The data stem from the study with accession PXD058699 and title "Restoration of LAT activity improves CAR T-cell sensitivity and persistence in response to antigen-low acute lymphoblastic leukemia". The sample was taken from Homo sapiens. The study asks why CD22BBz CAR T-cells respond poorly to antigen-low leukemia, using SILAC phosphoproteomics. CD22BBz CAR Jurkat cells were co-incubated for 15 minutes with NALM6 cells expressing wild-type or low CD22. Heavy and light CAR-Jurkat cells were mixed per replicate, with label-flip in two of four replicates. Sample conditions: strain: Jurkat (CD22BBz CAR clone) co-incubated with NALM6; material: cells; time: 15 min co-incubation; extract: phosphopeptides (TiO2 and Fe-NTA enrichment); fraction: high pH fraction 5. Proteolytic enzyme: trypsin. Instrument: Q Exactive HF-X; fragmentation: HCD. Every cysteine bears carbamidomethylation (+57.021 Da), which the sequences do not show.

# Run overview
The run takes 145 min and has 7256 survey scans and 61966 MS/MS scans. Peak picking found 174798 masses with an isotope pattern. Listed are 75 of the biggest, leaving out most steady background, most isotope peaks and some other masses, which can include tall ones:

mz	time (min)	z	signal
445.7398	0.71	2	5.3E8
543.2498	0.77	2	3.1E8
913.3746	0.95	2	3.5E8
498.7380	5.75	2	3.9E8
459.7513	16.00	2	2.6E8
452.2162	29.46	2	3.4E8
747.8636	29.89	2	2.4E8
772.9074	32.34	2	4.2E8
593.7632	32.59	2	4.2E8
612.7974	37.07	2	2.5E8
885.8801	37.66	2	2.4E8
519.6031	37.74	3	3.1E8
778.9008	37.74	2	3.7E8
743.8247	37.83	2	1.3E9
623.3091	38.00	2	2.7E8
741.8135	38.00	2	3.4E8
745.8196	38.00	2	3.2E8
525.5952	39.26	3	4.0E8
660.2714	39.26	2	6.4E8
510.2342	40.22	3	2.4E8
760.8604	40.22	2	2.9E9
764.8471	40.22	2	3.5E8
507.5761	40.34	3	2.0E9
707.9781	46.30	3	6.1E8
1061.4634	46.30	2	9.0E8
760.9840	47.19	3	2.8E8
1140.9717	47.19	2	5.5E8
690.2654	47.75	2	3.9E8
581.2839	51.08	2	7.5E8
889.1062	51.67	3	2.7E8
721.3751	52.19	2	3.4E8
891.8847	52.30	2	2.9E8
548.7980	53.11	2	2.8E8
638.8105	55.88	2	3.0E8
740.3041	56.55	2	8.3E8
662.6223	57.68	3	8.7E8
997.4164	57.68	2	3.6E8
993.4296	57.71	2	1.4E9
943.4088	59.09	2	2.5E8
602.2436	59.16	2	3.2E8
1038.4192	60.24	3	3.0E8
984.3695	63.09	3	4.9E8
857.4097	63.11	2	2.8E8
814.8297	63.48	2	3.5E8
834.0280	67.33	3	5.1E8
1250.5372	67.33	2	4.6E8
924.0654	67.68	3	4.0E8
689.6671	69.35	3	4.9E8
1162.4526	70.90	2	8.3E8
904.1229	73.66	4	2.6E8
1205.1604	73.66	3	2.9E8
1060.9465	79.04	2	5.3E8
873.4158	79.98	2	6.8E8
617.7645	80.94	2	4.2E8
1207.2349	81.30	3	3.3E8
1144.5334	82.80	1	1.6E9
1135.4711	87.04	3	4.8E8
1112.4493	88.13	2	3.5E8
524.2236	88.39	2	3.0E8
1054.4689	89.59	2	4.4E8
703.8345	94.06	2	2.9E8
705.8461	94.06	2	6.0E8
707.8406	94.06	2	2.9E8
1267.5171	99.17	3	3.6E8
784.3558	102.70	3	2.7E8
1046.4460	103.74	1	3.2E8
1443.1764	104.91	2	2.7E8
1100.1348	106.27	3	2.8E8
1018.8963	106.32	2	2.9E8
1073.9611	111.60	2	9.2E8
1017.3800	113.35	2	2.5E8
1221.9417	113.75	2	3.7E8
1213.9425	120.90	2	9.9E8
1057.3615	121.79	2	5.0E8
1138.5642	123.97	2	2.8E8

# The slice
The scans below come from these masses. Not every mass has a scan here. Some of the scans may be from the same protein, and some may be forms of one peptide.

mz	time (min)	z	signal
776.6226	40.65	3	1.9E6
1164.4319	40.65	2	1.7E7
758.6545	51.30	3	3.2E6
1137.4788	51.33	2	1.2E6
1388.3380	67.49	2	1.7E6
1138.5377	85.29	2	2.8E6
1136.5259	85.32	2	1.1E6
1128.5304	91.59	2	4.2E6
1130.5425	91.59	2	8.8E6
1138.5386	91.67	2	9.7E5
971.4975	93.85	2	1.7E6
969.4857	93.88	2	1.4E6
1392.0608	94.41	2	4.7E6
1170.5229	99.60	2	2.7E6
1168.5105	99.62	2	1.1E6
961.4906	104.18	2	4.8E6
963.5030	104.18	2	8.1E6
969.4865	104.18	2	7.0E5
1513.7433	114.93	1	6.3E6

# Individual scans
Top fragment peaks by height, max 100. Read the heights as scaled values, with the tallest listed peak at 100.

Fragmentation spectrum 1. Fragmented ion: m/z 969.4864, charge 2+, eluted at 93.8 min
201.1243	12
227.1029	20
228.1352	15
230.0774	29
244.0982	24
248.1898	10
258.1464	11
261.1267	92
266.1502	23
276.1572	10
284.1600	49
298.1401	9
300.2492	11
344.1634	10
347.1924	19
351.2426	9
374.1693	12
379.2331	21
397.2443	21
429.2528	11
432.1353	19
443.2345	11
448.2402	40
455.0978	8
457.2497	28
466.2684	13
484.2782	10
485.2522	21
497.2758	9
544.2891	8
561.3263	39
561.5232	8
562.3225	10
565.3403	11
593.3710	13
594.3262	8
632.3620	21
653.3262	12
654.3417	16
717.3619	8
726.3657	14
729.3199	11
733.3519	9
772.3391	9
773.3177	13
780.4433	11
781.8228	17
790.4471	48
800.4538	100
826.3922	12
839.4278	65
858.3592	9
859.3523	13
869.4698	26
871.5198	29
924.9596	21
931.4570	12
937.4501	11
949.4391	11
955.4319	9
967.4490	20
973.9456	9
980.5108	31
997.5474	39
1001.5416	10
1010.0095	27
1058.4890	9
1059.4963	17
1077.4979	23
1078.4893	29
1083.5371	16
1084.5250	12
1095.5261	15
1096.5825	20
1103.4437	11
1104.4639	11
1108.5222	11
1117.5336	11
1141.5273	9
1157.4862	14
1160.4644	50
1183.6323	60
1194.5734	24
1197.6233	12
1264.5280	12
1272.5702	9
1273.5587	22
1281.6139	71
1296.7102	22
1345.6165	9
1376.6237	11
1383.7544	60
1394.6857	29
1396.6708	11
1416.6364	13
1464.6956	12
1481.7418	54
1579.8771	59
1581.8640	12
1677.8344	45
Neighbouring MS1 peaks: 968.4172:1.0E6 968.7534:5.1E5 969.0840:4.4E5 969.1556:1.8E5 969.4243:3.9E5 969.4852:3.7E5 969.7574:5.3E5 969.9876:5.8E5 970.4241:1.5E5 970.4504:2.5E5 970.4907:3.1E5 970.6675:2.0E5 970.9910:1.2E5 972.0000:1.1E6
Marked peaks: 276.1572 -> y2 +EK, 347.1924 -> y3 +A, 448.2402 -> y4 +T, 561.3263 -> y5 +L, 632.3620 -> y6 +A, 800.4538 -> y8 +PA, 967.4490 -> y9 +S(+79.97), 1095.5261 -> y10 +Q, 1194.5734 -> y11 +V, 1281.6139 -> y12 +S, 1394.6857 -> y13 +L, 1481.7418 -> y14 +S, 1677.8344 -> y16 +PV, 839.4278 -> y16^2, 261.1267 -> b2 +LM(+15.99), 457.2497 -> b4 +PV, 544.2891 -> b5 +S, 258.1464 -> y2-H2O, 869.4698 -> y9-H3PO4, 949.4391 -> y9-H2O, 997.5474 -> y10-H3PO4, 1077.4979 -> y10-H2O, 1078.4893 -> y10-NH3, 1183.6323 -> y12-H3PO4, 1296.7102 -> y13-H3PO4, 1383.7544 -> y14-H3PO4, 1464.6956 -> y14-NH3, 1579.8771 -> y16-H3PO4, 790.4471 -> y16-H3PO4^2, 593.3710 -> b6-CH4SO, 429.2528 -> a4, 201.1243 -> internal SL, 228.1352 -> internal VQ, 266.1502 -> internal PVS-H2O, 284.1600 -> internal PVS, 344.1634 -> internal M(+15.99)PV, 397.2443 -> internal PVSL, 484.2782 -> internal PVSLS
Sequence: LM(+15.99)PVSLSVQS(+79.97)PAALTAEK
Match probability: 99%
Next best: nothing close

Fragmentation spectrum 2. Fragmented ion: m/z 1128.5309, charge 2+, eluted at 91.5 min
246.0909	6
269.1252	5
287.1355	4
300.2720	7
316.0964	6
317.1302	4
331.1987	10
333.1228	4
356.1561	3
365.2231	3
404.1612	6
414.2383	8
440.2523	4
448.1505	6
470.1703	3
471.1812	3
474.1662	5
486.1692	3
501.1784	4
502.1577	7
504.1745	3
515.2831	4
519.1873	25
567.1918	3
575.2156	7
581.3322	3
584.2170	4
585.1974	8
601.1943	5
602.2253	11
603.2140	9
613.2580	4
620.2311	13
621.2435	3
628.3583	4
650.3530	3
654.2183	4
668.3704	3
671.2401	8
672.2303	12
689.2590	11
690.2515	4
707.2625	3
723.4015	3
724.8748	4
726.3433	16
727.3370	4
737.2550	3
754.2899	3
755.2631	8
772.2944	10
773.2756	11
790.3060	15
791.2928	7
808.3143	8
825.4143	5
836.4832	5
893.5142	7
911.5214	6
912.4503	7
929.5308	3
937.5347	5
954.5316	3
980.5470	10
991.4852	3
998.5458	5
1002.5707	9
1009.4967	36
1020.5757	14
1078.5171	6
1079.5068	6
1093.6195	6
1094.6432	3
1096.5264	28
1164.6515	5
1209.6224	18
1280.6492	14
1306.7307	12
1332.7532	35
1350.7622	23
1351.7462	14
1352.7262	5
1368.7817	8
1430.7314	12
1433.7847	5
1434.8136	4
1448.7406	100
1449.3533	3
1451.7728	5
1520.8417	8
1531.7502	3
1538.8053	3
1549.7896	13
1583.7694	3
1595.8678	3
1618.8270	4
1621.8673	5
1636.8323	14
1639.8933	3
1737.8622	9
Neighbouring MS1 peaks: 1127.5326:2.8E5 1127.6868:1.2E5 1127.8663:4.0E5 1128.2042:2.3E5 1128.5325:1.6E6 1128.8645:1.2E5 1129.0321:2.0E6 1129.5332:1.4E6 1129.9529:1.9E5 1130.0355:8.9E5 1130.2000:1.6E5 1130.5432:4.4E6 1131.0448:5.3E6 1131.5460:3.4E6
Marked peaks: 331.1987 -> y3 +PSK, 613.2580 -> y5 +TT(+79.97), 726.3433 -> y6 +L, 825.4143 -> y7 +V, 912.4503 -> y8 +S, 1009.4967 -> y9 +P, 1096.5264 -> y10 +S, 1209.6224 -> y11 +L, 1280.6492 -> y12 +A, 1448.7406 -> y14 +PA, 724.8748 -> y14^2, 1549.7896 -> y15 +T, 1636.8323 -> y16 +S, 1737.8622 -> y17 +T, 448.1505 -> b4, 519.1873 -> b5 +A, 620.2311 -> b6 +T, 707.2625 -> b7 +S, 808.3143 -> b8 +T, 414.2383 -> y4-H3PO4, 515.2831 -> y5-H3PO4, 628.3583 -> y6-H3PO4, 911.5214 -> y9-H3PO4, 991.4852 -> y9-H2O, 998.5458 -> y10-H3PO4, 1078.5171 -> y10-H2O, 1079.5068 -> y10-NH3, 1350.7622 -> y14-H3PO4, 1430.7314 -> y14-H2O, 1618.8270 -> y16-H2O, 1639.8933 -> y17-H3PO4, 316.0964 -> b3-H2O, 501.1784 -> b5-H2O, 502.1577 -> b5-NH3, 602.2253 -> b6-H2O, 603.2140 -> b6-NH3, 689.2590 -> b7-H2O, 690.2515 -> b7-NH3, 790.3060 -> b8-H2O, 791.2928 -> b8-NH3, 246.0909 -> internal MN, 269.1252 -> internal NAT-H2O, 287.1355 -> internal NAT, 317.1302 -> internal MNA, 333.1228 -> internal SMN, 404.1612 -> internal SMNA, 440.2523 -> internal PAALS
Sequence: DSMNATSTPAALSPSVLTT(+79.97)PSK
Match probability: 90%
Next best: DSMNATSTPAALSPSVLT(+79.97)TPSK, probability 5%

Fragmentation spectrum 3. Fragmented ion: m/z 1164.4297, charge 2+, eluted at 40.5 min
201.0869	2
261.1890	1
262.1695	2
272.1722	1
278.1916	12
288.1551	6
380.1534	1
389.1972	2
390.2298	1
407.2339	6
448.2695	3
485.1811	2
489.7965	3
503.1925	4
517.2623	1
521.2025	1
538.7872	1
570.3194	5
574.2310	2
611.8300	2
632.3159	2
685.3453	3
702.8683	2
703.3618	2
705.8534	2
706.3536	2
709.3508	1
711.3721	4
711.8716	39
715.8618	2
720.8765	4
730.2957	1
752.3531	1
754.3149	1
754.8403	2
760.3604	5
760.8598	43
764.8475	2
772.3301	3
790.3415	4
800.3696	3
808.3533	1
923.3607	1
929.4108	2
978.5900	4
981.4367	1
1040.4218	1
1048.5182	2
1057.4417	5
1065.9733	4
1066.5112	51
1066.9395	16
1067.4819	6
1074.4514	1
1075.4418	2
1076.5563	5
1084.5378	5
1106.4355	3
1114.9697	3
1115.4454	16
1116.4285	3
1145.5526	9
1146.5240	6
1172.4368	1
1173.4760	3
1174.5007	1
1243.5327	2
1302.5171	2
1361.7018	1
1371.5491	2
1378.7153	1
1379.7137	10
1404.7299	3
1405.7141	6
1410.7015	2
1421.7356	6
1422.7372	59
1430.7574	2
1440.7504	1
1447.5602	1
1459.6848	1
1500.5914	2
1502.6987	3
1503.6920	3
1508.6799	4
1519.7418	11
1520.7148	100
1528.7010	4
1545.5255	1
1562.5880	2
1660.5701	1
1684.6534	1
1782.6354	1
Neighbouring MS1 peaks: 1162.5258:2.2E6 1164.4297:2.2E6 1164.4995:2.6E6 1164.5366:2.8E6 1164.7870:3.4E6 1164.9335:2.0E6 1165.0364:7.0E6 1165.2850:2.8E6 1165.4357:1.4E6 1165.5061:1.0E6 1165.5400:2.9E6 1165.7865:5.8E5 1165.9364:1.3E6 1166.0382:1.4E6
Marked peaks: 570.3194 -> y4, 685.3453 -> y5 +D, 800.3696 -> y6 +D, 929.4108 -> y7 +E, 1173.4760 -> y9 +DE, 1302.5171 -> y10 +E, 448.2695 -> b4, 730.2957 -> b6 +S(+79.97)D, 262.1695 -> y2-NH3, 390.2298 -> y3-NH3, 1371.5491 -> y11-H3PO4, 1500.5914 -> y12-H3PO4, 1782.6354 -> y14-H3PO4, 632.3159 -> b6-H3PO4, 1172.4368 -> b10-H3PO4, 1545.5255 -> b13-H3PO4, 1660.5701 -> b14-H3PO4, 1115.4454 -> precursor-H3PO4^2
Sequence: K(+4.03)SLDS(+79.97)DES(+79.97)EDEEDDYQQK(+4.03)
Match probability: 85%
Next best: nothing close

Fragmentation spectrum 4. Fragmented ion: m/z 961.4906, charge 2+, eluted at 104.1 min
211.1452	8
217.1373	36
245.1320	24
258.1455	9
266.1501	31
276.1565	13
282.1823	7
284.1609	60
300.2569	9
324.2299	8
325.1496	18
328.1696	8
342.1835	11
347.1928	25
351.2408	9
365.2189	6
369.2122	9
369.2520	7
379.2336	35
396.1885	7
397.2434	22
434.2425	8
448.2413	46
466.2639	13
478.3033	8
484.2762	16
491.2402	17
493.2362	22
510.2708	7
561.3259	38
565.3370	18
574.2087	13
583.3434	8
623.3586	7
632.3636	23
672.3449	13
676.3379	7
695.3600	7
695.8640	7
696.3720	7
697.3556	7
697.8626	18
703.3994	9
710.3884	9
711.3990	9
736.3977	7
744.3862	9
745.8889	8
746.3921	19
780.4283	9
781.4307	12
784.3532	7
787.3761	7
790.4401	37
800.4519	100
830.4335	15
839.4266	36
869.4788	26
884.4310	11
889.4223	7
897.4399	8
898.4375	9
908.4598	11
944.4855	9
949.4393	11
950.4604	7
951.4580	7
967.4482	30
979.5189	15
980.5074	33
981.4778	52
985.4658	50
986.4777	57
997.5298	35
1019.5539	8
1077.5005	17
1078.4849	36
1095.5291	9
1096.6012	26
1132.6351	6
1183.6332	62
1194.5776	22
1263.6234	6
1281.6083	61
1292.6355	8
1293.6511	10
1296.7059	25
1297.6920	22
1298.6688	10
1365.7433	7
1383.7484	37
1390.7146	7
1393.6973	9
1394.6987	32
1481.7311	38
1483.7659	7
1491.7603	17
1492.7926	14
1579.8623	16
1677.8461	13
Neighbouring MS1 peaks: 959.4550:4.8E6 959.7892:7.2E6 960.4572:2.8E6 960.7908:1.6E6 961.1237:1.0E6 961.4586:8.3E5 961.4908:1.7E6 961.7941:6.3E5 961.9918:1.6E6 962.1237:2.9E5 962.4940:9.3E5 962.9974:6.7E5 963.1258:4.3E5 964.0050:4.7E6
Relative to scan 1, the neutral mass is about 15.99 Da lighter. Shared peaks include that scan's y8, y9, y11, y12, y13, y14, y16 and y16^2. Shifted by that mass: scan 1's b2 to 245.1320.
Marked peaks: 276.1565 -> y2 +EK, 347.1928 -> y3 +A, 448.2413 -> y4 +T, 561.3259 -> y5 +L, 632.3636 -> y6 +A, 703.3994 -> y7 +A, 800.4519 -> y8 +P, 967.4482 -> y9 +S(+79.97), 1194.5776 -> y11 +VQ, 1281.6083 -> y12 +S, 1394.6987 -> y13 +L, 1481.7311 -> y14 +S, 1677.8461 -> y16 +PV, 839.4266 -> y16^2, 245.1320 -> b2 +LM, 342.1835 -> b3 +P, 258.1455 -> y2-H2O, 869.4788 -> y9-H3PO4, 949.4393 -> y9-H2O, 997.5298 -> y10-H3PO4, 1077.5005 -> y10-H2O, 1078.4849 -> y10-NH3, 1096.6012 -> y11-H3PO4, 1183.6332 -> y12-H3PO4, 1296.7059 -> y13-H3PO4, 1383.7484 -> y14-H3PO4, 1579.8623 -> y16-H3PO4, 790.4401 -> y16-H3PO4^2, 510.2708 -> b5-H2O, 623.3586 -> b6-H2O, 710.3884 -> b7-H2O, 217.1373 -> a2, 266.1501 -> internal PVS-H2O, 284.1609 -> internal PVS, 328.1696 -> internal MPV, 397.2434 -> internal PVSL, 484.2762 -> internal PVSLS, 583.3434 -> internal PVSLSV
Sequence: LMPVSLSVQS(+79.97)PAALTAEK
Match probability: 99%
Next best: nothing close

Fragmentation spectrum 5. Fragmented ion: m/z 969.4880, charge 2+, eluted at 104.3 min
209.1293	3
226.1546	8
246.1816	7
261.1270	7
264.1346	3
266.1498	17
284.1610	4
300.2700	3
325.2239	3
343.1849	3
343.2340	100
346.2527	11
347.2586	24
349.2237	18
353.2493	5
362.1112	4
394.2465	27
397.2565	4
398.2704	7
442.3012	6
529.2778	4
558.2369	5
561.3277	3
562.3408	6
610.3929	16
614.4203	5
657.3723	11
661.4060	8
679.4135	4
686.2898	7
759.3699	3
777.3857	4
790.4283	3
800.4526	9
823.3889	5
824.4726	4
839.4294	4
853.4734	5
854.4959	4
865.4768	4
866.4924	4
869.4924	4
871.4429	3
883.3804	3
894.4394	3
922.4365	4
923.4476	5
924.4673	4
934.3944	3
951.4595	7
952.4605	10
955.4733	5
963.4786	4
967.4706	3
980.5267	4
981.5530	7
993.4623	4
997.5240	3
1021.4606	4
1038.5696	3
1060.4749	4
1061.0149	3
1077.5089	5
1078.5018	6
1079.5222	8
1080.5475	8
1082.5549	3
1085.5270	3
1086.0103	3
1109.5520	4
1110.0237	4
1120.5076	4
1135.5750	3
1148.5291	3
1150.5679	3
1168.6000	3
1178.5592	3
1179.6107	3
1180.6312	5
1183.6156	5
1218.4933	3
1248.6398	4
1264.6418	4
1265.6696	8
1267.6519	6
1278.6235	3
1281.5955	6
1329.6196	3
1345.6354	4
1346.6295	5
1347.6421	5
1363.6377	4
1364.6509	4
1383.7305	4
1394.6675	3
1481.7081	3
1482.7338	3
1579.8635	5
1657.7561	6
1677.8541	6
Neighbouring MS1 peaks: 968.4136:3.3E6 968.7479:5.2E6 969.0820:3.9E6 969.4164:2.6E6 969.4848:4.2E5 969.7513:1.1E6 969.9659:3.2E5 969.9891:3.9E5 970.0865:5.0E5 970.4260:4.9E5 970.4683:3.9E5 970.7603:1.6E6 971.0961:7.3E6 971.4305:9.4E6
The same precursor as scan 1, but 11 min later. The peaks in common include scan 1's b2, y5, y8, y12, y13, y16 and y16^2.
Marked peaks: 561.3277 -> y5, 800.4526 -> y8 +PAA, 1281.5955 -> y12, 1394.6675 -> y13 +L, 1481.7081 -> y14 +S, 1677.8541 -> y16 +PV, 839.4294 -> y16^2, 261.1270 -> b2 +LM(+15.99), 657.3723 -> b6, 997.5240 -> y10-H3PO4, 1077.5089 -> y10-H2O, 1078.5018 -> y10-NH3, 1183.6156 -> y12-H3PO4, 1383.7305 -> y14-H3PO4, 1579.8635 -> y16-H3PO4, 790.4283 -> y16-H3PO4^2, 1120.5076 -> b10-H2O
Sequence: LM(+15.99)PVSLSVQS(+79.97)PAALTAEK
Match probability: 85%
Next best: nothing close

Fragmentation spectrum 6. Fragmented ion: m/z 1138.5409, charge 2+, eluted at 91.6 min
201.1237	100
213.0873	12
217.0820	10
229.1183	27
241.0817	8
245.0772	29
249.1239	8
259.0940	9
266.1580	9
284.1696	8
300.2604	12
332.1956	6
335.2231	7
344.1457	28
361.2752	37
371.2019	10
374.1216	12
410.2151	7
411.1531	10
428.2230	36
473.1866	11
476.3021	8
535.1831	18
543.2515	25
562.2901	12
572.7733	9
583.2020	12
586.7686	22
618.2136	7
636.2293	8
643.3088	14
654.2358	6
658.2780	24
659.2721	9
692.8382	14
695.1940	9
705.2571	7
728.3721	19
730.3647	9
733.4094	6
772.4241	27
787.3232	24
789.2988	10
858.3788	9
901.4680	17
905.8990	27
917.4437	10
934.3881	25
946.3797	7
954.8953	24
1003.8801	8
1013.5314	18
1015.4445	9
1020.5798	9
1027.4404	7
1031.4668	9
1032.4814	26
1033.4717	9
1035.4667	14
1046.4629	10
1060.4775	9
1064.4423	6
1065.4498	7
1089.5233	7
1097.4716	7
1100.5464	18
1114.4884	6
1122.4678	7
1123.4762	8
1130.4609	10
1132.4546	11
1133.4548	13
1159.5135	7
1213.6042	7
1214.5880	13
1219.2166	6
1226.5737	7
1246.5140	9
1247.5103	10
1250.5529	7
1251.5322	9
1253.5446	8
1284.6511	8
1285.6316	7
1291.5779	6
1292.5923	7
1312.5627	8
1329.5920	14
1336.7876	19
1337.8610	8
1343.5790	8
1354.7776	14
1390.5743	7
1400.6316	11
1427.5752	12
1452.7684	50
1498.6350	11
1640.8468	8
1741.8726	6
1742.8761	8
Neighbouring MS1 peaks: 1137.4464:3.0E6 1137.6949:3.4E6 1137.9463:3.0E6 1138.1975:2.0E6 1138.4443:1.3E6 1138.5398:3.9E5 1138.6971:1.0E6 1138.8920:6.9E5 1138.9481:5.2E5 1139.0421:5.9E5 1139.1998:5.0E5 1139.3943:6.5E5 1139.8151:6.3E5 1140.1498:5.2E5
Marked peaks: 335.2231 -> y3 +PSK(+4.03), 730.3647 -> y6 +LTT(+79.97), 1013.5314 -> y9 +PSV, 1100.5464 -> y10 +S, 1284.6511 -> y12 +AL, 1452.7684 -> y14 +PA, 1640.8468 -> y16 +ST, 1741.8726 -> y17 +T, 535.1831 -> b5, 636.2293 -> b6 +T, 1354.7776 -> y14-H3PO4, 618.2136 -> b6-H2O, 705.2571 -> b7-H2O, 1159.5135 -> b12-NH3, 1246.5140 -> b13-NH3, 1343.5790 -> b14-NH3, 1247.5103 -> b13-NH3 13C, 1742.8761 -> y17 13C
Sequence: DSM(+15.99)NATSTPAALSPSVLTT(+79.97)PSK(+4.03)
Match probability: 60%
Next best: DSM(+15.99)NATSTPAALSPSVLT(+79.97)TPSK(+4.03), probability 15%

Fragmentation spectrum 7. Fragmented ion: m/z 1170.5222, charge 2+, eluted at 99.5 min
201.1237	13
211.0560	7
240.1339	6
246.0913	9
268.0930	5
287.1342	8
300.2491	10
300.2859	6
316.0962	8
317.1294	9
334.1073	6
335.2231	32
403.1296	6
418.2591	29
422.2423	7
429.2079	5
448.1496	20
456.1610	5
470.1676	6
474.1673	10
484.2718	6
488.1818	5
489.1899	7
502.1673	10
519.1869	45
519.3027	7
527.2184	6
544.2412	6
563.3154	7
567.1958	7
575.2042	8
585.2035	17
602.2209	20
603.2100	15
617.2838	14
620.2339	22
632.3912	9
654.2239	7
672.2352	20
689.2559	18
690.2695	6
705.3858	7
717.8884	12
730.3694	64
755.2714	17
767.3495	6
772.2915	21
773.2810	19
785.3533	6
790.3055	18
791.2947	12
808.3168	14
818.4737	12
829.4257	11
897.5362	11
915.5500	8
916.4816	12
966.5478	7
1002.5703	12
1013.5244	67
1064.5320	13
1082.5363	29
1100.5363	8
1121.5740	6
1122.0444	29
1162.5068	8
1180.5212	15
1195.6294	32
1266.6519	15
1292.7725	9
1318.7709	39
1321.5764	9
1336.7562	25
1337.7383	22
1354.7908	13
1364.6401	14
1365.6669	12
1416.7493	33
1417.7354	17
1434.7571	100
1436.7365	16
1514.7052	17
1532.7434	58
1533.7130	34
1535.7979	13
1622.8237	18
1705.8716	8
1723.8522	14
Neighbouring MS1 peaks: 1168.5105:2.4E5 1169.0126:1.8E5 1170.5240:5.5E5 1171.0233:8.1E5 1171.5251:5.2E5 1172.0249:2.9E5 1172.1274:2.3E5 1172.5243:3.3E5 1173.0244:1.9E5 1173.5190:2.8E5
Relative to scan 2, this peptide measures about 83.98 Da heavier. The peaks in common include scan 2's b4, b5, b6 and b8. Shifted by that mass: that scan's y10 to 1180.5212, y12 to 1364.6401, y14 to 1532.7434.
Marked peaks: 335.2231 -> y3 +PSK(+4.03), 617.2838 -> y5 +TT(+79.97), 730.3694 -> y6 +L, 1013.5244 -> y9 +PSV, 1180.5212 -> y10 +S(+79.97), 1364.6401 -> y12 +AL, 1532.7434 -> y14 +PA, 334.1073 -> b3 +DSM, 448.1496 -> b4 +N, 519.1869 -> b5 +A, 620.2339 -> b6 +T, 808.3168 -> b8 +ST, 418.2591 -> y4-H3PO4, 519.3027 -> y5-H3PO4, 632.3912 -> y6-H3PO4, 915.5500 -> y9-H3PO4, 1082.5363 -> y10-H3PO4, 1162.5068 -> y10-H2O, 1195.6294 -> y11-H3PO4, 1266.6519 -> y12-H3PO4, 1434.7571 -> y14-H3PO4, 1514.7052 -> y14-H2O, 717.8884 -> y14-H3PO4^2, 1535.7979 -> y15-H3PO4, 1622.8237 -> y16-H3PO4, 316.0962 -> b3-H2O, 502.1673 -> b5-NH3, 602.2209 -> b6-H2O, 603.2100 -> b6-NH3, 689.2559 -> b7-H2O, 790.3055 -> b8-H2O, 791.2947 -> b8-NH3, 240.1339 -> internal PAA, 246.0913 -> internal MN, 287.1342 -> internal NAT, 317.1294 -> internal MNA
Sequence: DSMNATSTPAALS(+79.97)PSVLTT(+79.97)PSK(+4.03)
Match probability: 95%
Next best: nothing close

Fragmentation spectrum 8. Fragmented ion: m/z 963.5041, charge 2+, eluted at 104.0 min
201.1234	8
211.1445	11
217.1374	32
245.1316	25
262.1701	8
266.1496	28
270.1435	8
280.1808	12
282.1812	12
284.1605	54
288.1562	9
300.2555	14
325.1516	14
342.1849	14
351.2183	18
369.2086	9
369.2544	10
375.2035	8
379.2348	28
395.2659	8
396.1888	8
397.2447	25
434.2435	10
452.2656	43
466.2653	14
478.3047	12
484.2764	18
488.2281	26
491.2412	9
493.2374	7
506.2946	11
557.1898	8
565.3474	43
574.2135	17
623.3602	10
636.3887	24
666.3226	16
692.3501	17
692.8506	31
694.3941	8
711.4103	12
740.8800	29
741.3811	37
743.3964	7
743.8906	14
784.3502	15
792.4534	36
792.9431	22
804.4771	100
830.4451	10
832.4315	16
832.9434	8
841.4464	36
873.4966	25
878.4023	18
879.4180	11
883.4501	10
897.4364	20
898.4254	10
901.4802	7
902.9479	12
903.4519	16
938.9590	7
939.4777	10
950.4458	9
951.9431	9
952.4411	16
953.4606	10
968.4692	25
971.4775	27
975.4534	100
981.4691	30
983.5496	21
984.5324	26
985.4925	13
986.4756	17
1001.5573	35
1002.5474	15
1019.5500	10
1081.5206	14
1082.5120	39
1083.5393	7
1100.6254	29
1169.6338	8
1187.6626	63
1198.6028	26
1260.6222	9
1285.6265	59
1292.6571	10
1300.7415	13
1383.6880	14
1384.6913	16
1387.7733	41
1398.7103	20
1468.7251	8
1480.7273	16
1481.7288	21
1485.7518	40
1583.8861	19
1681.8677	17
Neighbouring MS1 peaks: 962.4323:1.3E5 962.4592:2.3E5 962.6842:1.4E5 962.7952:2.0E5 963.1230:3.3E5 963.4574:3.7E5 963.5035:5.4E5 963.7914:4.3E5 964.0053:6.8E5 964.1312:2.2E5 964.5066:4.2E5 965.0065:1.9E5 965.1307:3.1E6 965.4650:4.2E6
Against scan 4, this peptide measures about 4.03 Da heavier. The peaks in common include scan 4's b2 and b3. Shifted by that mass: scan 4's y2 to 280.1808, y3 to 351.2183, y4 to 452.2656, y5 to 565.3474, y6 to 636.3887.
Marked peaks: 280.1808 -> y2 +EK(+4.03), 351.2183 -> y3 +A, 452.2656 -> y4 +T, 565.3474 -> y5 +L, 636.3887 -> y6 +A, 804.4771 -> y8 +PA, 971.4775 -> y9 +S(+79.97), 1198.6028 -> y11 +VQ, 1285.6265 -> y12 +S, 1398.7103 -> y13 +L, 1485.7518 -> y14 +S, 1681.8677 -> y16 +PV, 841.4464 -> y16^2, 245.1316 -> b2 +LM, 342.1849 -> b3 +P, 262.1701 -> y2-H2O, 873.4966 -> y9-H3PO4, 953.4606 -> y9-H2O, 1001.5573 -> y10-H3PO4, 1081.5206 -> y10-H2O, 1082.5120 -> y10-NH3, 1100.6254 -> y11-H3PO4, 1187.6626 -> y12-H3PO4, 1300.7415 -> y13-H3PO4, 1387.7733 -> y14-H3PO4, 1468.7251 -> y14-NH3, 694.3941 -> y14-H3PO4^2, 1583.8861 -> y16-H3PO4, 792.4534 -> y16-H3PO4^2, 832.4315 -> y16-H2O^2, 623.3602 -> b6-H2O, 217.1374 -> a2, 201.1234 -> internal SL, 266.1496 -> internal PVS-H2O, 270.1435 -> internal SLS-H2O, 284.1605 -> internal PVS, 288.1562 -> internal SLS, 397.2447 -> internal PVSL, 484.2764 -> internal PVSLS
Sequence: LMPVSLSVQS(+79.97)PAALTAEK(+4.03)
Match probability: 99%
Next best: nothing close

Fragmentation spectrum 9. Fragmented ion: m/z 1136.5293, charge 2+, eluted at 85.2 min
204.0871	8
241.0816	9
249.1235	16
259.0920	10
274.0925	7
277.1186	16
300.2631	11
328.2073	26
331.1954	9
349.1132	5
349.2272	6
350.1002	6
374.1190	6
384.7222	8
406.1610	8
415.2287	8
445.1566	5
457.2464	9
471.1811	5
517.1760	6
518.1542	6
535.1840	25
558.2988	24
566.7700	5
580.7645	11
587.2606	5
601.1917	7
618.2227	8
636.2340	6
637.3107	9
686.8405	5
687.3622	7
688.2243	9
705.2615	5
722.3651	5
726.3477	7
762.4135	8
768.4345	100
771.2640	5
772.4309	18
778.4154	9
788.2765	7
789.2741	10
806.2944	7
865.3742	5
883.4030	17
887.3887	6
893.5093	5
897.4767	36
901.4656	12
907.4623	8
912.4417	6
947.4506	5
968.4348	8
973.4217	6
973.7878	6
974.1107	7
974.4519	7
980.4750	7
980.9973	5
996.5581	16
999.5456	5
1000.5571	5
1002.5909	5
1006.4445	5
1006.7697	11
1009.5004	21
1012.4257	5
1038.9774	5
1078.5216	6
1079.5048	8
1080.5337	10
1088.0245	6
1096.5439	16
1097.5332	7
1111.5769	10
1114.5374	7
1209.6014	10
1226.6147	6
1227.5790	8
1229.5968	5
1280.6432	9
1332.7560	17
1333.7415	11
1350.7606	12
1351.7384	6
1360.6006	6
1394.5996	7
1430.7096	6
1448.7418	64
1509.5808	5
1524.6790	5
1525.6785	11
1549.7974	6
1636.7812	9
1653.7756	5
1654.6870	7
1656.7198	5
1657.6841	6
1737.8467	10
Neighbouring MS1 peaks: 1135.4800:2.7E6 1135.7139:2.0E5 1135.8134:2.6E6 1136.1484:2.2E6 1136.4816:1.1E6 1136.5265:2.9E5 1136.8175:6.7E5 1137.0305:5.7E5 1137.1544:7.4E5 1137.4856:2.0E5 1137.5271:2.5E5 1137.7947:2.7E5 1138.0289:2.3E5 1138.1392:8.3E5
Compared with scan 2, the neutral mass is about 16.00 Da heavier. Recurring here: scan 2's y8, y9, y10, y11, y12, y14, y15 and y17. Moved by the same mass: that scan's b5 to 535.1840, b6 to 636.2340.
Marked peaks: 331.1954 -> y3 +PSK, 726.3477 -> y6 +LTT(+79.97), 912.4417 -> y8 +SV, 1009.5004 -> y9 +P, 1096.5439 -> y10 +S, 1209.6014 -> y11 +L, 1280.6432 -> y12 +A, 1448.7418 -> y14 +PA, 1549.7974 -> y15 +T, 1737.8467 -> y17 +TS, 350.1002 -> b3 +DSM(+15.99), 535.1840 -> b5 +NA, 636.2340 -> b6 +T, 1360.6006 -> b14, 1078.5216 -> y10-H2O, 1079.5048 -> y10-NH3, 1350.7606 -> y14-H3PO4, 1430.7096 -> y14-H2O, 471.1811 -> b5-CH4SO, 517.1760 -> b5-H2O, 518.1542 -> b5-NH3, 618.2227 -> b6-H2O, 705.2615 -> b7-H2O, 806.2944 -> b8-H2O
Sequence: DSM(+15.99)NATSTPAALSPSVLTT(+79.97)PSK
Match probability: 75%
Next best: DSM(+15.99)NATSTPAALSPSVLT(+79.97)TPSK, probability 20%

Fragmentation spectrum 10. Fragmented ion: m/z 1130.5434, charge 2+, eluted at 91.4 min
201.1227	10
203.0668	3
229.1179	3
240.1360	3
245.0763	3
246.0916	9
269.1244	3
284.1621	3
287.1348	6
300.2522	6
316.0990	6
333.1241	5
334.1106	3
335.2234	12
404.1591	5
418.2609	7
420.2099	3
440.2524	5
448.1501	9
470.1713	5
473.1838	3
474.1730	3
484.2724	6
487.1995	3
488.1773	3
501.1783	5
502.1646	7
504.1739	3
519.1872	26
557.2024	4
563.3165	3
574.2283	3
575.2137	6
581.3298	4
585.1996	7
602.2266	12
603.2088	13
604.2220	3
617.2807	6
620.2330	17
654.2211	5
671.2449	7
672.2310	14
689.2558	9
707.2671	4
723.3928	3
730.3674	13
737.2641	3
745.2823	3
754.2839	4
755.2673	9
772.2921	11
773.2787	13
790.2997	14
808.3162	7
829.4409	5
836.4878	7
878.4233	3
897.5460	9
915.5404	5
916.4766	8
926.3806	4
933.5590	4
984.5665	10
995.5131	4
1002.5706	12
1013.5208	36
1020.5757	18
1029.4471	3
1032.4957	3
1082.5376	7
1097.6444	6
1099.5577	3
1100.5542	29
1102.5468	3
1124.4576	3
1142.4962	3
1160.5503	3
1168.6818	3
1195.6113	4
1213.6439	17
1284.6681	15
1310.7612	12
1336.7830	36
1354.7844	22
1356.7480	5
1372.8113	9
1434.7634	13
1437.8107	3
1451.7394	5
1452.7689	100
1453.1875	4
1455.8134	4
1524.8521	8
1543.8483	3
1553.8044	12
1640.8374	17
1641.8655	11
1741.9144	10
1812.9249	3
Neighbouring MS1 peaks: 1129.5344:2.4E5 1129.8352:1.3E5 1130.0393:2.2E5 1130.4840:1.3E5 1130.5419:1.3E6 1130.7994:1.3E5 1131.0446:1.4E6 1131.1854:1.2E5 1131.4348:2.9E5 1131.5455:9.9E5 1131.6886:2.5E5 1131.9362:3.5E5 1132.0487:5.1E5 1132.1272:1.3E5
Relative to scan 7, this peptide measures about 79.96 Da lighter. Recurring here: scan 7's b4, b5, b6, b8, y3, y5, y6 and y9. Shifted by that mass: scan 7's y10 to 1100.5542, y12 to 1284.6681, y14 to 1452.7689.
Marked peaks: 335.2234 -> y3 +PSK(+4.03), 617.2807 -> y5 +TT(+79.97), 730.3674 -> y6 +L, 829.4409 -> y7 +V, 916.4766 -> y8 +S, 1013.5208 -> y9 +P, 1100.5542 -> y10 +S, 1213.6439 -> y11 +L, 1284.6681 -> y12 +A, 1452.7689 -> y14 +PA, 1553.8044 -> y15 +T, 1640.8374 -> y16 +S, 1741.9144 -> y17 +T, 1812.9249 -> y18 +A, 203.0668 -> b2 +DS, 334.1106 -> b3 +M, 448.1501 -> b4 +N, 519.1872 -> b5 +A, 620.2330 -> b6 +T, 707.2671 -> b7 +S, 808.3162 -> b8 +T, 418.2609 -> y4-H3PO4, 915.5404 -> y9-H3PO4, 995.5131 -> y9-H2O, 1002.5706 -> y10-H3PO4, 1082.5376 -> y10-H2O, 1195.6113 -> y11-H2O, 1354.7844 -> y14-H3PO4, 1434.7634 -> y14-H2O, 1455.8134 -> y15-H3PO4, 316.0990 -> b3-H2O, 501.1783 -> b5-H2O, 502.1646 -> b5-NH3, 602.2266 -> b6-H2O, 603.2088 -> b6-NH3, 689.2558 -> b7-H2O, 790.2997 -> b8-H2O, 1029.4471 -> b11-H2O, 1142.4962 -> b12-H2O, 201.1227 -> internal LS, 240.1360 -> internal PAA, 246.0916 -> internal MN, 269.1244 -> internal NAT-H2O, 284.1621 -> internal PSV, 287.1348 -> internal NAT, 333.1241 -> internal SMN, 404.1591 -> internal SMNA, 440.2524 -> internal PAALS
Sequence: DSMNATSTPAALSPSVLTT(+79.97)PSK(+4.03)
Match probability: 90%
Next best: DSMNATSTPAALSPSVLT(+79.97)TPSK(+4.03), probability 5%

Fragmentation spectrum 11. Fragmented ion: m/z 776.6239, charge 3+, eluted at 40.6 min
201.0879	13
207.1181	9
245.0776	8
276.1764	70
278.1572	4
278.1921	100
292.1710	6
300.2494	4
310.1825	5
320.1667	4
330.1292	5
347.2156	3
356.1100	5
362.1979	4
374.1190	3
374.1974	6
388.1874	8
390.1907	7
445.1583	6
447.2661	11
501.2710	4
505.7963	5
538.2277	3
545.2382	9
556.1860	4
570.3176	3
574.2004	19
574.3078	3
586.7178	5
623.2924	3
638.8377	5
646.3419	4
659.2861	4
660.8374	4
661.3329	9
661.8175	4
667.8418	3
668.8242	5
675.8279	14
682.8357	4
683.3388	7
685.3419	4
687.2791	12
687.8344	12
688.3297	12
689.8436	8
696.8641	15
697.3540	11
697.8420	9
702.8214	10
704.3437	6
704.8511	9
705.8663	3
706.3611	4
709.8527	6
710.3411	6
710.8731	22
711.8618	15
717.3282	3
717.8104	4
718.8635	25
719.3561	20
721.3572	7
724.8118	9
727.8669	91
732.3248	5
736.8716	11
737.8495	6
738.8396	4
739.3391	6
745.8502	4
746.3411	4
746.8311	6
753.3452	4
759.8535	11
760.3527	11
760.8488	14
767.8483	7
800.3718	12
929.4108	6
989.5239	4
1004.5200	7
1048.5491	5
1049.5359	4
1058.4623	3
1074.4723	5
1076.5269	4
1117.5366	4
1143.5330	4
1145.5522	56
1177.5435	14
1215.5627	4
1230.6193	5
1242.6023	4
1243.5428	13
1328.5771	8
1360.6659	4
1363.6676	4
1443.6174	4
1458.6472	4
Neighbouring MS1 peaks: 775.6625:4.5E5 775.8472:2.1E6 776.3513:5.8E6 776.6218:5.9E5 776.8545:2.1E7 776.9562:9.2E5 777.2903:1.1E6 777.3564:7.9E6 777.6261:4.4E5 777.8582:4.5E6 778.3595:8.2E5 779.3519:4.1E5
Marked peaks: 570.3176 -> y4, 685.3419 -> y5 +D, 800.3718 -> y6 +D, 929.4108 -> y7 +E, 1058.4623 -> y8 +E, 586.7178 -> b10-H3PO4^2
Sequence: K(+4.03)SLDS(+79.97)DES(+79.97)EDEEDDYQQK(+4.03)
Match probability: 25%
Next best: K(+4.03)S(+79.97)LDSDES(+79.97)EDEEDDYQQK(+4.03), probability 20%; K(+4.03)S(+79.97)LDS(+79.97)DESEDEEDDYQQK(+4.03), probability 10%

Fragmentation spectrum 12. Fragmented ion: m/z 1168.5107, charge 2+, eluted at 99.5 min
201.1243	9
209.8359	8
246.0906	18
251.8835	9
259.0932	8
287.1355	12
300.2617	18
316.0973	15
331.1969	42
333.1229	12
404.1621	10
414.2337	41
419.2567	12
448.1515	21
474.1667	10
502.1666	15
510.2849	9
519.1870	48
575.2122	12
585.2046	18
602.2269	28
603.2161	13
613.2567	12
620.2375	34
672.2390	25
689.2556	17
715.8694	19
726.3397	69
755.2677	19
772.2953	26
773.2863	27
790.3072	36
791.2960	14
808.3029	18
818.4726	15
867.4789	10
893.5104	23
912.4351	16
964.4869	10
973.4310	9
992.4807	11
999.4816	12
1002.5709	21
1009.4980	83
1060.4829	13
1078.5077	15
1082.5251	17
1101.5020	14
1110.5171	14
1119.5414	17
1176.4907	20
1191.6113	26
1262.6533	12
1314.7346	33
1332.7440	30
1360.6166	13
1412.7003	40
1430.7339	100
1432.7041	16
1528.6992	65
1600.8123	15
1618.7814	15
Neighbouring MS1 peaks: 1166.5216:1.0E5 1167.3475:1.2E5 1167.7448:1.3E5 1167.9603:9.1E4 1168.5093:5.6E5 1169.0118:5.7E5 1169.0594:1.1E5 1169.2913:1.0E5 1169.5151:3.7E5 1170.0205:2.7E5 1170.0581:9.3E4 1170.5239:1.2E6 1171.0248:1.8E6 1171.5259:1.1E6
Against scan 2, this peptide measures about 79.96 Da heavier. Shared peaks include scan 2's b5, b6, b8, y3, y5, y6, y8 and y9. Shifted by that mass: scan 2's y10 to 1176.4907, y12 to 1360.6166, y14 to 1528.6992.
Marked peaks: 331.1969 -> y3 +PSK, 613.2567 -> y5 +TT(+79.97), 726.3397 -> y6 +L, 912.4351 -> y8 +SV, 1009.4980 -> y9 +P, 1176.4907 -> y10 +S(+79.97), 1360.6166 -> y12 +AL, 1528.6992 -> y14 +PA, 448.1515 -> b4, 519.1870 -> b5 +A, 620.2375 -> b6 +T, 808.3029 -> b8 +ST, 414.2337 -> y4-H3PO4, 992.4807 -> y9-NH3, 1078.5077 -> y10-H3PO4, 1191.6113 -> y11-H3PO4, 1262.6533 -> y12-H3PO4, 1430.7339 -> y14-H3PO4, 715.8694 -> y14-H3PO4^2, 1618.7814 -> y16-H3PO4, 316.0973 -> b3-H2O, 502.1666 -> b5-NH3, 602.2269 -> b6-H2O, 603.2161 -> b6-NH3, 689.2556 -> b7-H2O, 790.3072 -> b8-H2O, 791.2960 -> b8-NH3, 246.0906 -> internal MN, 287.1355 -> internal NAT, 333.1229 -> internal SMN, 404.1621 -> internal SMNA
Sequence: DSMNATSTPAALS(+79.97)PSVLTT(+79.97)PSK
Match probability: 98%
Next best: nothing close

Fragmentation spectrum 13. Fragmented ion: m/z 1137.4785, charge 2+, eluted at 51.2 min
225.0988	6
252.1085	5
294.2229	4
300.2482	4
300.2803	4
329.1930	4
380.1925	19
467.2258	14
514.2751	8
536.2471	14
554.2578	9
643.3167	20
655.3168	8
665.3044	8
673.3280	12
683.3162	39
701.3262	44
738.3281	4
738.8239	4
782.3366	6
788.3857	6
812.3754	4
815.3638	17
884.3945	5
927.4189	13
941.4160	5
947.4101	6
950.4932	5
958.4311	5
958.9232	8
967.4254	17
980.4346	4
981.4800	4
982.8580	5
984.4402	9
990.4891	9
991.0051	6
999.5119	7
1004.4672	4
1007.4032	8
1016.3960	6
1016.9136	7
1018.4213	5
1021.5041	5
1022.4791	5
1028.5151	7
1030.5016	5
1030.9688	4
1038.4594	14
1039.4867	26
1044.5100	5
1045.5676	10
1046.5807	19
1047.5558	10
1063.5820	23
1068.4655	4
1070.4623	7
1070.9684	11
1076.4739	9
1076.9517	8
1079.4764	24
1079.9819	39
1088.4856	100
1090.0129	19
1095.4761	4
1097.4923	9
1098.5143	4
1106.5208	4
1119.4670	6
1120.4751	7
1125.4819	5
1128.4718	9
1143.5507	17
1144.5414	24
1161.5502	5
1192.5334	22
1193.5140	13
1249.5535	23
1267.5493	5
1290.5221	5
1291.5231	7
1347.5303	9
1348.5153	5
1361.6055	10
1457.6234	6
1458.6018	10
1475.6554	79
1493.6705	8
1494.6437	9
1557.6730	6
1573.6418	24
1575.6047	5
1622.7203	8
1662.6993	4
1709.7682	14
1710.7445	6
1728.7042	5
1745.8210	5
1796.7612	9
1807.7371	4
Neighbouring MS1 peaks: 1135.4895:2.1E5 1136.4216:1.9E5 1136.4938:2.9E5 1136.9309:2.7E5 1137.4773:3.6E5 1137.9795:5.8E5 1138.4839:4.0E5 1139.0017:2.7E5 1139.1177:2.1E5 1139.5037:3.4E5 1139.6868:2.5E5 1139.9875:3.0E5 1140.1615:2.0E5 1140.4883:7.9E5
Marked peaks: 329.1930 -> y3 +GPR, 514.2751 -> y5 +AN, 643.3167 -> y6 +E, 815.3638 -> y8 +GD, 1290.5221 -> y13, 1347.5303 -> y14 +G, 1573.6418 -> y16 +PE, 1807.7371 -> y18 +SF, 380.1925 -> b3 +LEH, 467.2258 -> b4 +S, 554.2578 -> b5 +S, 701.3262 -> b6 +F, 927.4189 -> b8 +PE, 984.4402 -> b9 +G, 884.3945 -> y9-H3PO4, 941.4160 -> y10-H3PO4, 1038.4594 -> y11-H3PO4, 1095.4761 -> y12-H3PO4, 1192.5334 -> y13-H3PO4, 1249.5535 -> y14-H3PO4, 1475.6554 -> y16-H3PO4, 738.3281 -> y16-H3PO4^2, 1622.7203 -> y17-H3PO4, 1709.7682 -> y18-H3PO4, 1796.7612 -> y19-H3PO4, 967.4254 -> y20-H3PO4^2, 1007.4032 -> y20-H2O^2, 536.2471 -> b5-H2O, 683.3162 -> b6-H2O, 1361.6055 -> b14-H3PO4, 1662.6993 -> b17-H3PO4, 673.3280 -> a6, 1088.4856 -> precursor-H3PO4^2, 1128.4718 -> precursor-H2O^2, 225.0988 -> internal HS, 738.8239 -> y16-H3PO4^2 13C, 1291.5231 -> y13 13C
Sequence: LEHSSFPEGPGPGS(+79.97)GDEANGPR
Match probability: 99%
Next best: nothing close

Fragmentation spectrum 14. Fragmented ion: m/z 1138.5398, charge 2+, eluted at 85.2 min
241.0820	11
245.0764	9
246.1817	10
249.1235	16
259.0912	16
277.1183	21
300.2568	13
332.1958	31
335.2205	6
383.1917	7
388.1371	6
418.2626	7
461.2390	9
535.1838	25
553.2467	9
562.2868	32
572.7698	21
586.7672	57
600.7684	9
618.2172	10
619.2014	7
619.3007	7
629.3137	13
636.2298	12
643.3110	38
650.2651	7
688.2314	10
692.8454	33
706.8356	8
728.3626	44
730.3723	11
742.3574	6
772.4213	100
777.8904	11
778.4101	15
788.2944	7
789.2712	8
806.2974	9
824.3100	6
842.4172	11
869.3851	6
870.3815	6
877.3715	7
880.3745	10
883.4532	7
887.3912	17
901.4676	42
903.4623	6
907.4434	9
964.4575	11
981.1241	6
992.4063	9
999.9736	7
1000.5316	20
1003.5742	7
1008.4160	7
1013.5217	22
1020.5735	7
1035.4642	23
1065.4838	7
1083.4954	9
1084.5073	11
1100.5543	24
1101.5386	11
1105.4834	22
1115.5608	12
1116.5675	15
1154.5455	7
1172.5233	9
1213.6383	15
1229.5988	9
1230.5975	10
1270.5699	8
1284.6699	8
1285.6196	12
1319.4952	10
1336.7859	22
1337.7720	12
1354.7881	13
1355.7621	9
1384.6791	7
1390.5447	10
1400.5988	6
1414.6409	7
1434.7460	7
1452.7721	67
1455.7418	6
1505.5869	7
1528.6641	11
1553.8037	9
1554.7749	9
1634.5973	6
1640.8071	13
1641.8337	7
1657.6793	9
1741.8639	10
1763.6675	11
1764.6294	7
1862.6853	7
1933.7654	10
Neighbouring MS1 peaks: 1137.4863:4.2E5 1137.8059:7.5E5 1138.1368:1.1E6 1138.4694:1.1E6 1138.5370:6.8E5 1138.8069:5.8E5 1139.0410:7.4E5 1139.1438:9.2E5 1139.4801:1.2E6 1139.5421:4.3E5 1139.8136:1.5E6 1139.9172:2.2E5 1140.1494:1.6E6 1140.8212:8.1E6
Compared with scan 10, the neutral mass is about 15.99 Da heavier. Recurring here: that scan's y3, y6, y9, y10, y11, y12, y14 and y15. Moved by the same mass: that scan's b5 to 535.1838, b6 to 636.2298, b8 to 824.3100.
Marked peaks: 335.2205 -> y3 +PSK(+4.03), 730.3723 -> y6 +LTT(+79.97), 1013.5217 -> y9 +PSV, 1100.5543 -> y10 +S, 1213.6383 -> y11 +L, 1284.6699 -> y12 +A, 1452.7721 -> y14 +PA, 1553.8037 -> y15 +T, 1741.8639 -> y17 +TS, 535.1838 -> b5, 636.2298 -> b6 +T, 824.3100 -> b8 +ST, 992.4063 -> b10 +PA, 418.2626 -> y4-H3PO4, 1354.7881 -> y14-H3PO4, 1434.7460 -> y14-H2O, 618.2172 -> b6-H2O, 619.2014 -> b6-NH3, 806.2974 -> b8-H2O
Sequence: DSM(+15.99)NATSTPAALSPSVLTT(+79.97)PSK(+4.03)
Match probability: 85%
Next best: DSM(+15.99)NATSTPAALSPSVLT(+79.97)TPSK(+4.03), probability 5%

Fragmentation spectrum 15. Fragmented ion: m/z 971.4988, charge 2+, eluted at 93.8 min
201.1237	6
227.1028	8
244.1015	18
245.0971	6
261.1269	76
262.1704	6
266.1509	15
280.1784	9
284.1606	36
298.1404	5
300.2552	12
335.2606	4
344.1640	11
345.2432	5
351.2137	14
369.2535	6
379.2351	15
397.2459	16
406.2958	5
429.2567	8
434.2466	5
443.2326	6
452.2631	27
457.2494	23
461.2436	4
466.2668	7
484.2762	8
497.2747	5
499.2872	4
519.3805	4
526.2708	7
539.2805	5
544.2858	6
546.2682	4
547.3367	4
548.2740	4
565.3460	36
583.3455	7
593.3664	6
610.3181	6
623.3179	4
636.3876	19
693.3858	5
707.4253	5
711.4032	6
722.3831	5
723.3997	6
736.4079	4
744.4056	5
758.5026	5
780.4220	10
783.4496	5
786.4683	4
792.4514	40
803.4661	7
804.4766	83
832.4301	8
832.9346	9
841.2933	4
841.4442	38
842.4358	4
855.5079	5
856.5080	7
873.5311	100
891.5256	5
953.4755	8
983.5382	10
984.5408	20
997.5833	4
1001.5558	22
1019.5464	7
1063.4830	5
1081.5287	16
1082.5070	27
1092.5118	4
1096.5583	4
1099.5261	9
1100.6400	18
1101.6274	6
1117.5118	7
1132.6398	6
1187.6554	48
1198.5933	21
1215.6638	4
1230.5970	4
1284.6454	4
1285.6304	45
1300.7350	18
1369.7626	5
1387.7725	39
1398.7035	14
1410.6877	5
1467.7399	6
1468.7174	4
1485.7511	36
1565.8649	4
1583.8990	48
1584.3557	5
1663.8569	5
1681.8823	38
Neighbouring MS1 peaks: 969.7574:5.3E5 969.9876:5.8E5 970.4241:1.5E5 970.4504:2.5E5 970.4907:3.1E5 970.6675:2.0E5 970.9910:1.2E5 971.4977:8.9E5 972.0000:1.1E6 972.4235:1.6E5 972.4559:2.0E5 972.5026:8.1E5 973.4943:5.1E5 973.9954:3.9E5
Against scan 5, the neutral mass is about 4.02 Da heavier. The peaks in common include scan 5's b2. Shifted by that mass: scan 5's y5 to 565.3460, y8 to 804.4766, y12 to 1285.6304, y13 to 1398.7035, y14 to 1485.7511.
Marked peaks: 280.1784 -> y2 +EK(+4.03), 351.2137 -> y3 +A, 452.2631 -> y4 +T, 565.3460 -> y5 +L, 636.3876 -> y6 +A, 707.4253 -> y7 +A, 804.4766 -> y8 +P, 1099.5261 -> y10 +QS(+79.97), 1198.5933 -> y11 +V, 1285.6304 -> y12 +S, 1398.7035 -> y13 +L, 1485.7511 -> y14 +S, 1681.8823 -> y16 +PV, 841.4442 -> y16^2, 261.1269 -> b2 +LM(+15.99), 457.2494 -> b4 +PV, 544.2858 -> b5 +S, 744.4056 -> b7 +LS, 262.1704 -> y2-H2O, 434.2466 -> y4-H2O, 547.3367 -> y5-H2O, 786.4683 -> y8-H2O, 953.4755 -> y9-H2O, 1001.5558 -> y10-H3PO4, 1081.5287 -> y10-H2O, 1082.5070 -> y10-NH3, 1100.6400 -> y11-H3PO4, 1187.6554 -> y12-H3PO4, 1300.7350 -> y13-H3PO4, 1387.7725 -> y14-H3PO4, 1467.7399 -> y14-H2O, 1468.7174 -> y14-NH3, 1583.8990 -> y16-H3PO4, 1663.8569 -> y16-H2O, 792.4514 -> y16-H3PO4^2, 832.4301 -> y16-H2O^2, 832.9346 -> y16-NH3^2, 526.2708 -> b5-H2O, 593.3664 -> b6-CH4SO, 429.2567 -> a4, 201.1237 -> internal SL, 245.0971 -> internal M(+15.99)P, 266.1509 -> internal PVS-H2O, 284.1606 -> internal PVS, 344.1640 -> internal M(+15.99)PV, 397.2459 -> internal PVSL, 484.2762 -> internal PVSLS, 583.3455 -> internal PVSLSV
Sequence: LM(+15.99)PVSLSVQS(+79.97)PAALTAEK(+4.03)
Match probability: 99%
Next best: nothing close

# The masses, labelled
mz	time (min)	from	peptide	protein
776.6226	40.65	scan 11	K(+4.03)SLDS(+79.97)DES(+79.97)EDEEDDYQQK(+4.03) (only a guess)	PDAP1, if the peptide is right
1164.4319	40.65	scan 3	K(+4.03)SLDS(+79.97)DES(+79.97)EDEEDDYQQK(+4.03)	PDAP1
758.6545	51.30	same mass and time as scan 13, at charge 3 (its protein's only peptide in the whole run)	LEHSSFPEGPGPGS(+79.97)GDEANGPR	SPTBN2 (rests on one peptide)
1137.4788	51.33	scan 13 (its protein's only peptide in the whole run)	LEHSSFPEGPGPGS(+79.97)GDEANGPR	SPTBN2 (rests on one peptide)
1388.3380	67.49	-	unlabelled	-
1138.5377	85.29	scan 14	DSM(+15.99)NATSTPAALSPSVLTT(+79.97)PSK(+4.03) (site uncertain)	HIRA
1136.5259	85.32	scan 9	DSM(+15.99)NATSTPAALSPSVLTT(+79.97)PSK (site uncertain)	HIRA
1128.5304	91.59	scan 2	DSMNATSTPAALSPSVLTT(+79.97)PSK (site uncertain)	HIRA
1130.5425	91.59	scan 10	DSMNATSTPAALSPSVLTT(+79.97)PSK(+4.03) (site uncertain)	HIRA
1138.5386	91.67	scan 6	DSM(+15.99)NATSTPAALSPSVLTT(+79.97)PSK(+4.03) (uncertain)	HIRA, if the peptide is right
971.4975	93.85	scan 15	LM(+15.99)PVSLSVQS(+79.97)PAALTAEK(+4.03)	HIRA
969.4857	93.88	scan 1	LM(+15.99)PVSLSVQS(+79.97)PAALTAEK	HIRA
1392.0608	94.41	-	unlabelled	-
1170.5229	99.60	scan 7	DSMNATSTPAALS(+79.97)PSVLTT(+79.97)PSK(+4.03)	HIRA
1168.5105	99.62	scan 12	DSMNATSTPAALS(+79.97)PSVLTT(+79.97)PSK	HIRA
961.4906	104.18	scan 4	LMPVSLSVQS(+79.97)PAALTAEK	HIRA
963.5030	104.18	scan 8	LMPVSLSVQS(+79.97)PAALTAEK(+4.03)	HIRA
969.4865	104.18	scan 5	LM(+15.99)PVSLSVQS(+79.97)PAALTAEK	HIRA
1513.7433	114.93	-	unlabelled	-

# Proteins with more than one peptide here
- Scans 1, 2, 4, 5, 7, 8, 9, 10, 12, 14 and 15: 2 peptides of Protein HIRA (HIRA, P54198). These scans cover residues 537-558 and 652-669 of its 1017 residues. Scan 6 may belong here too.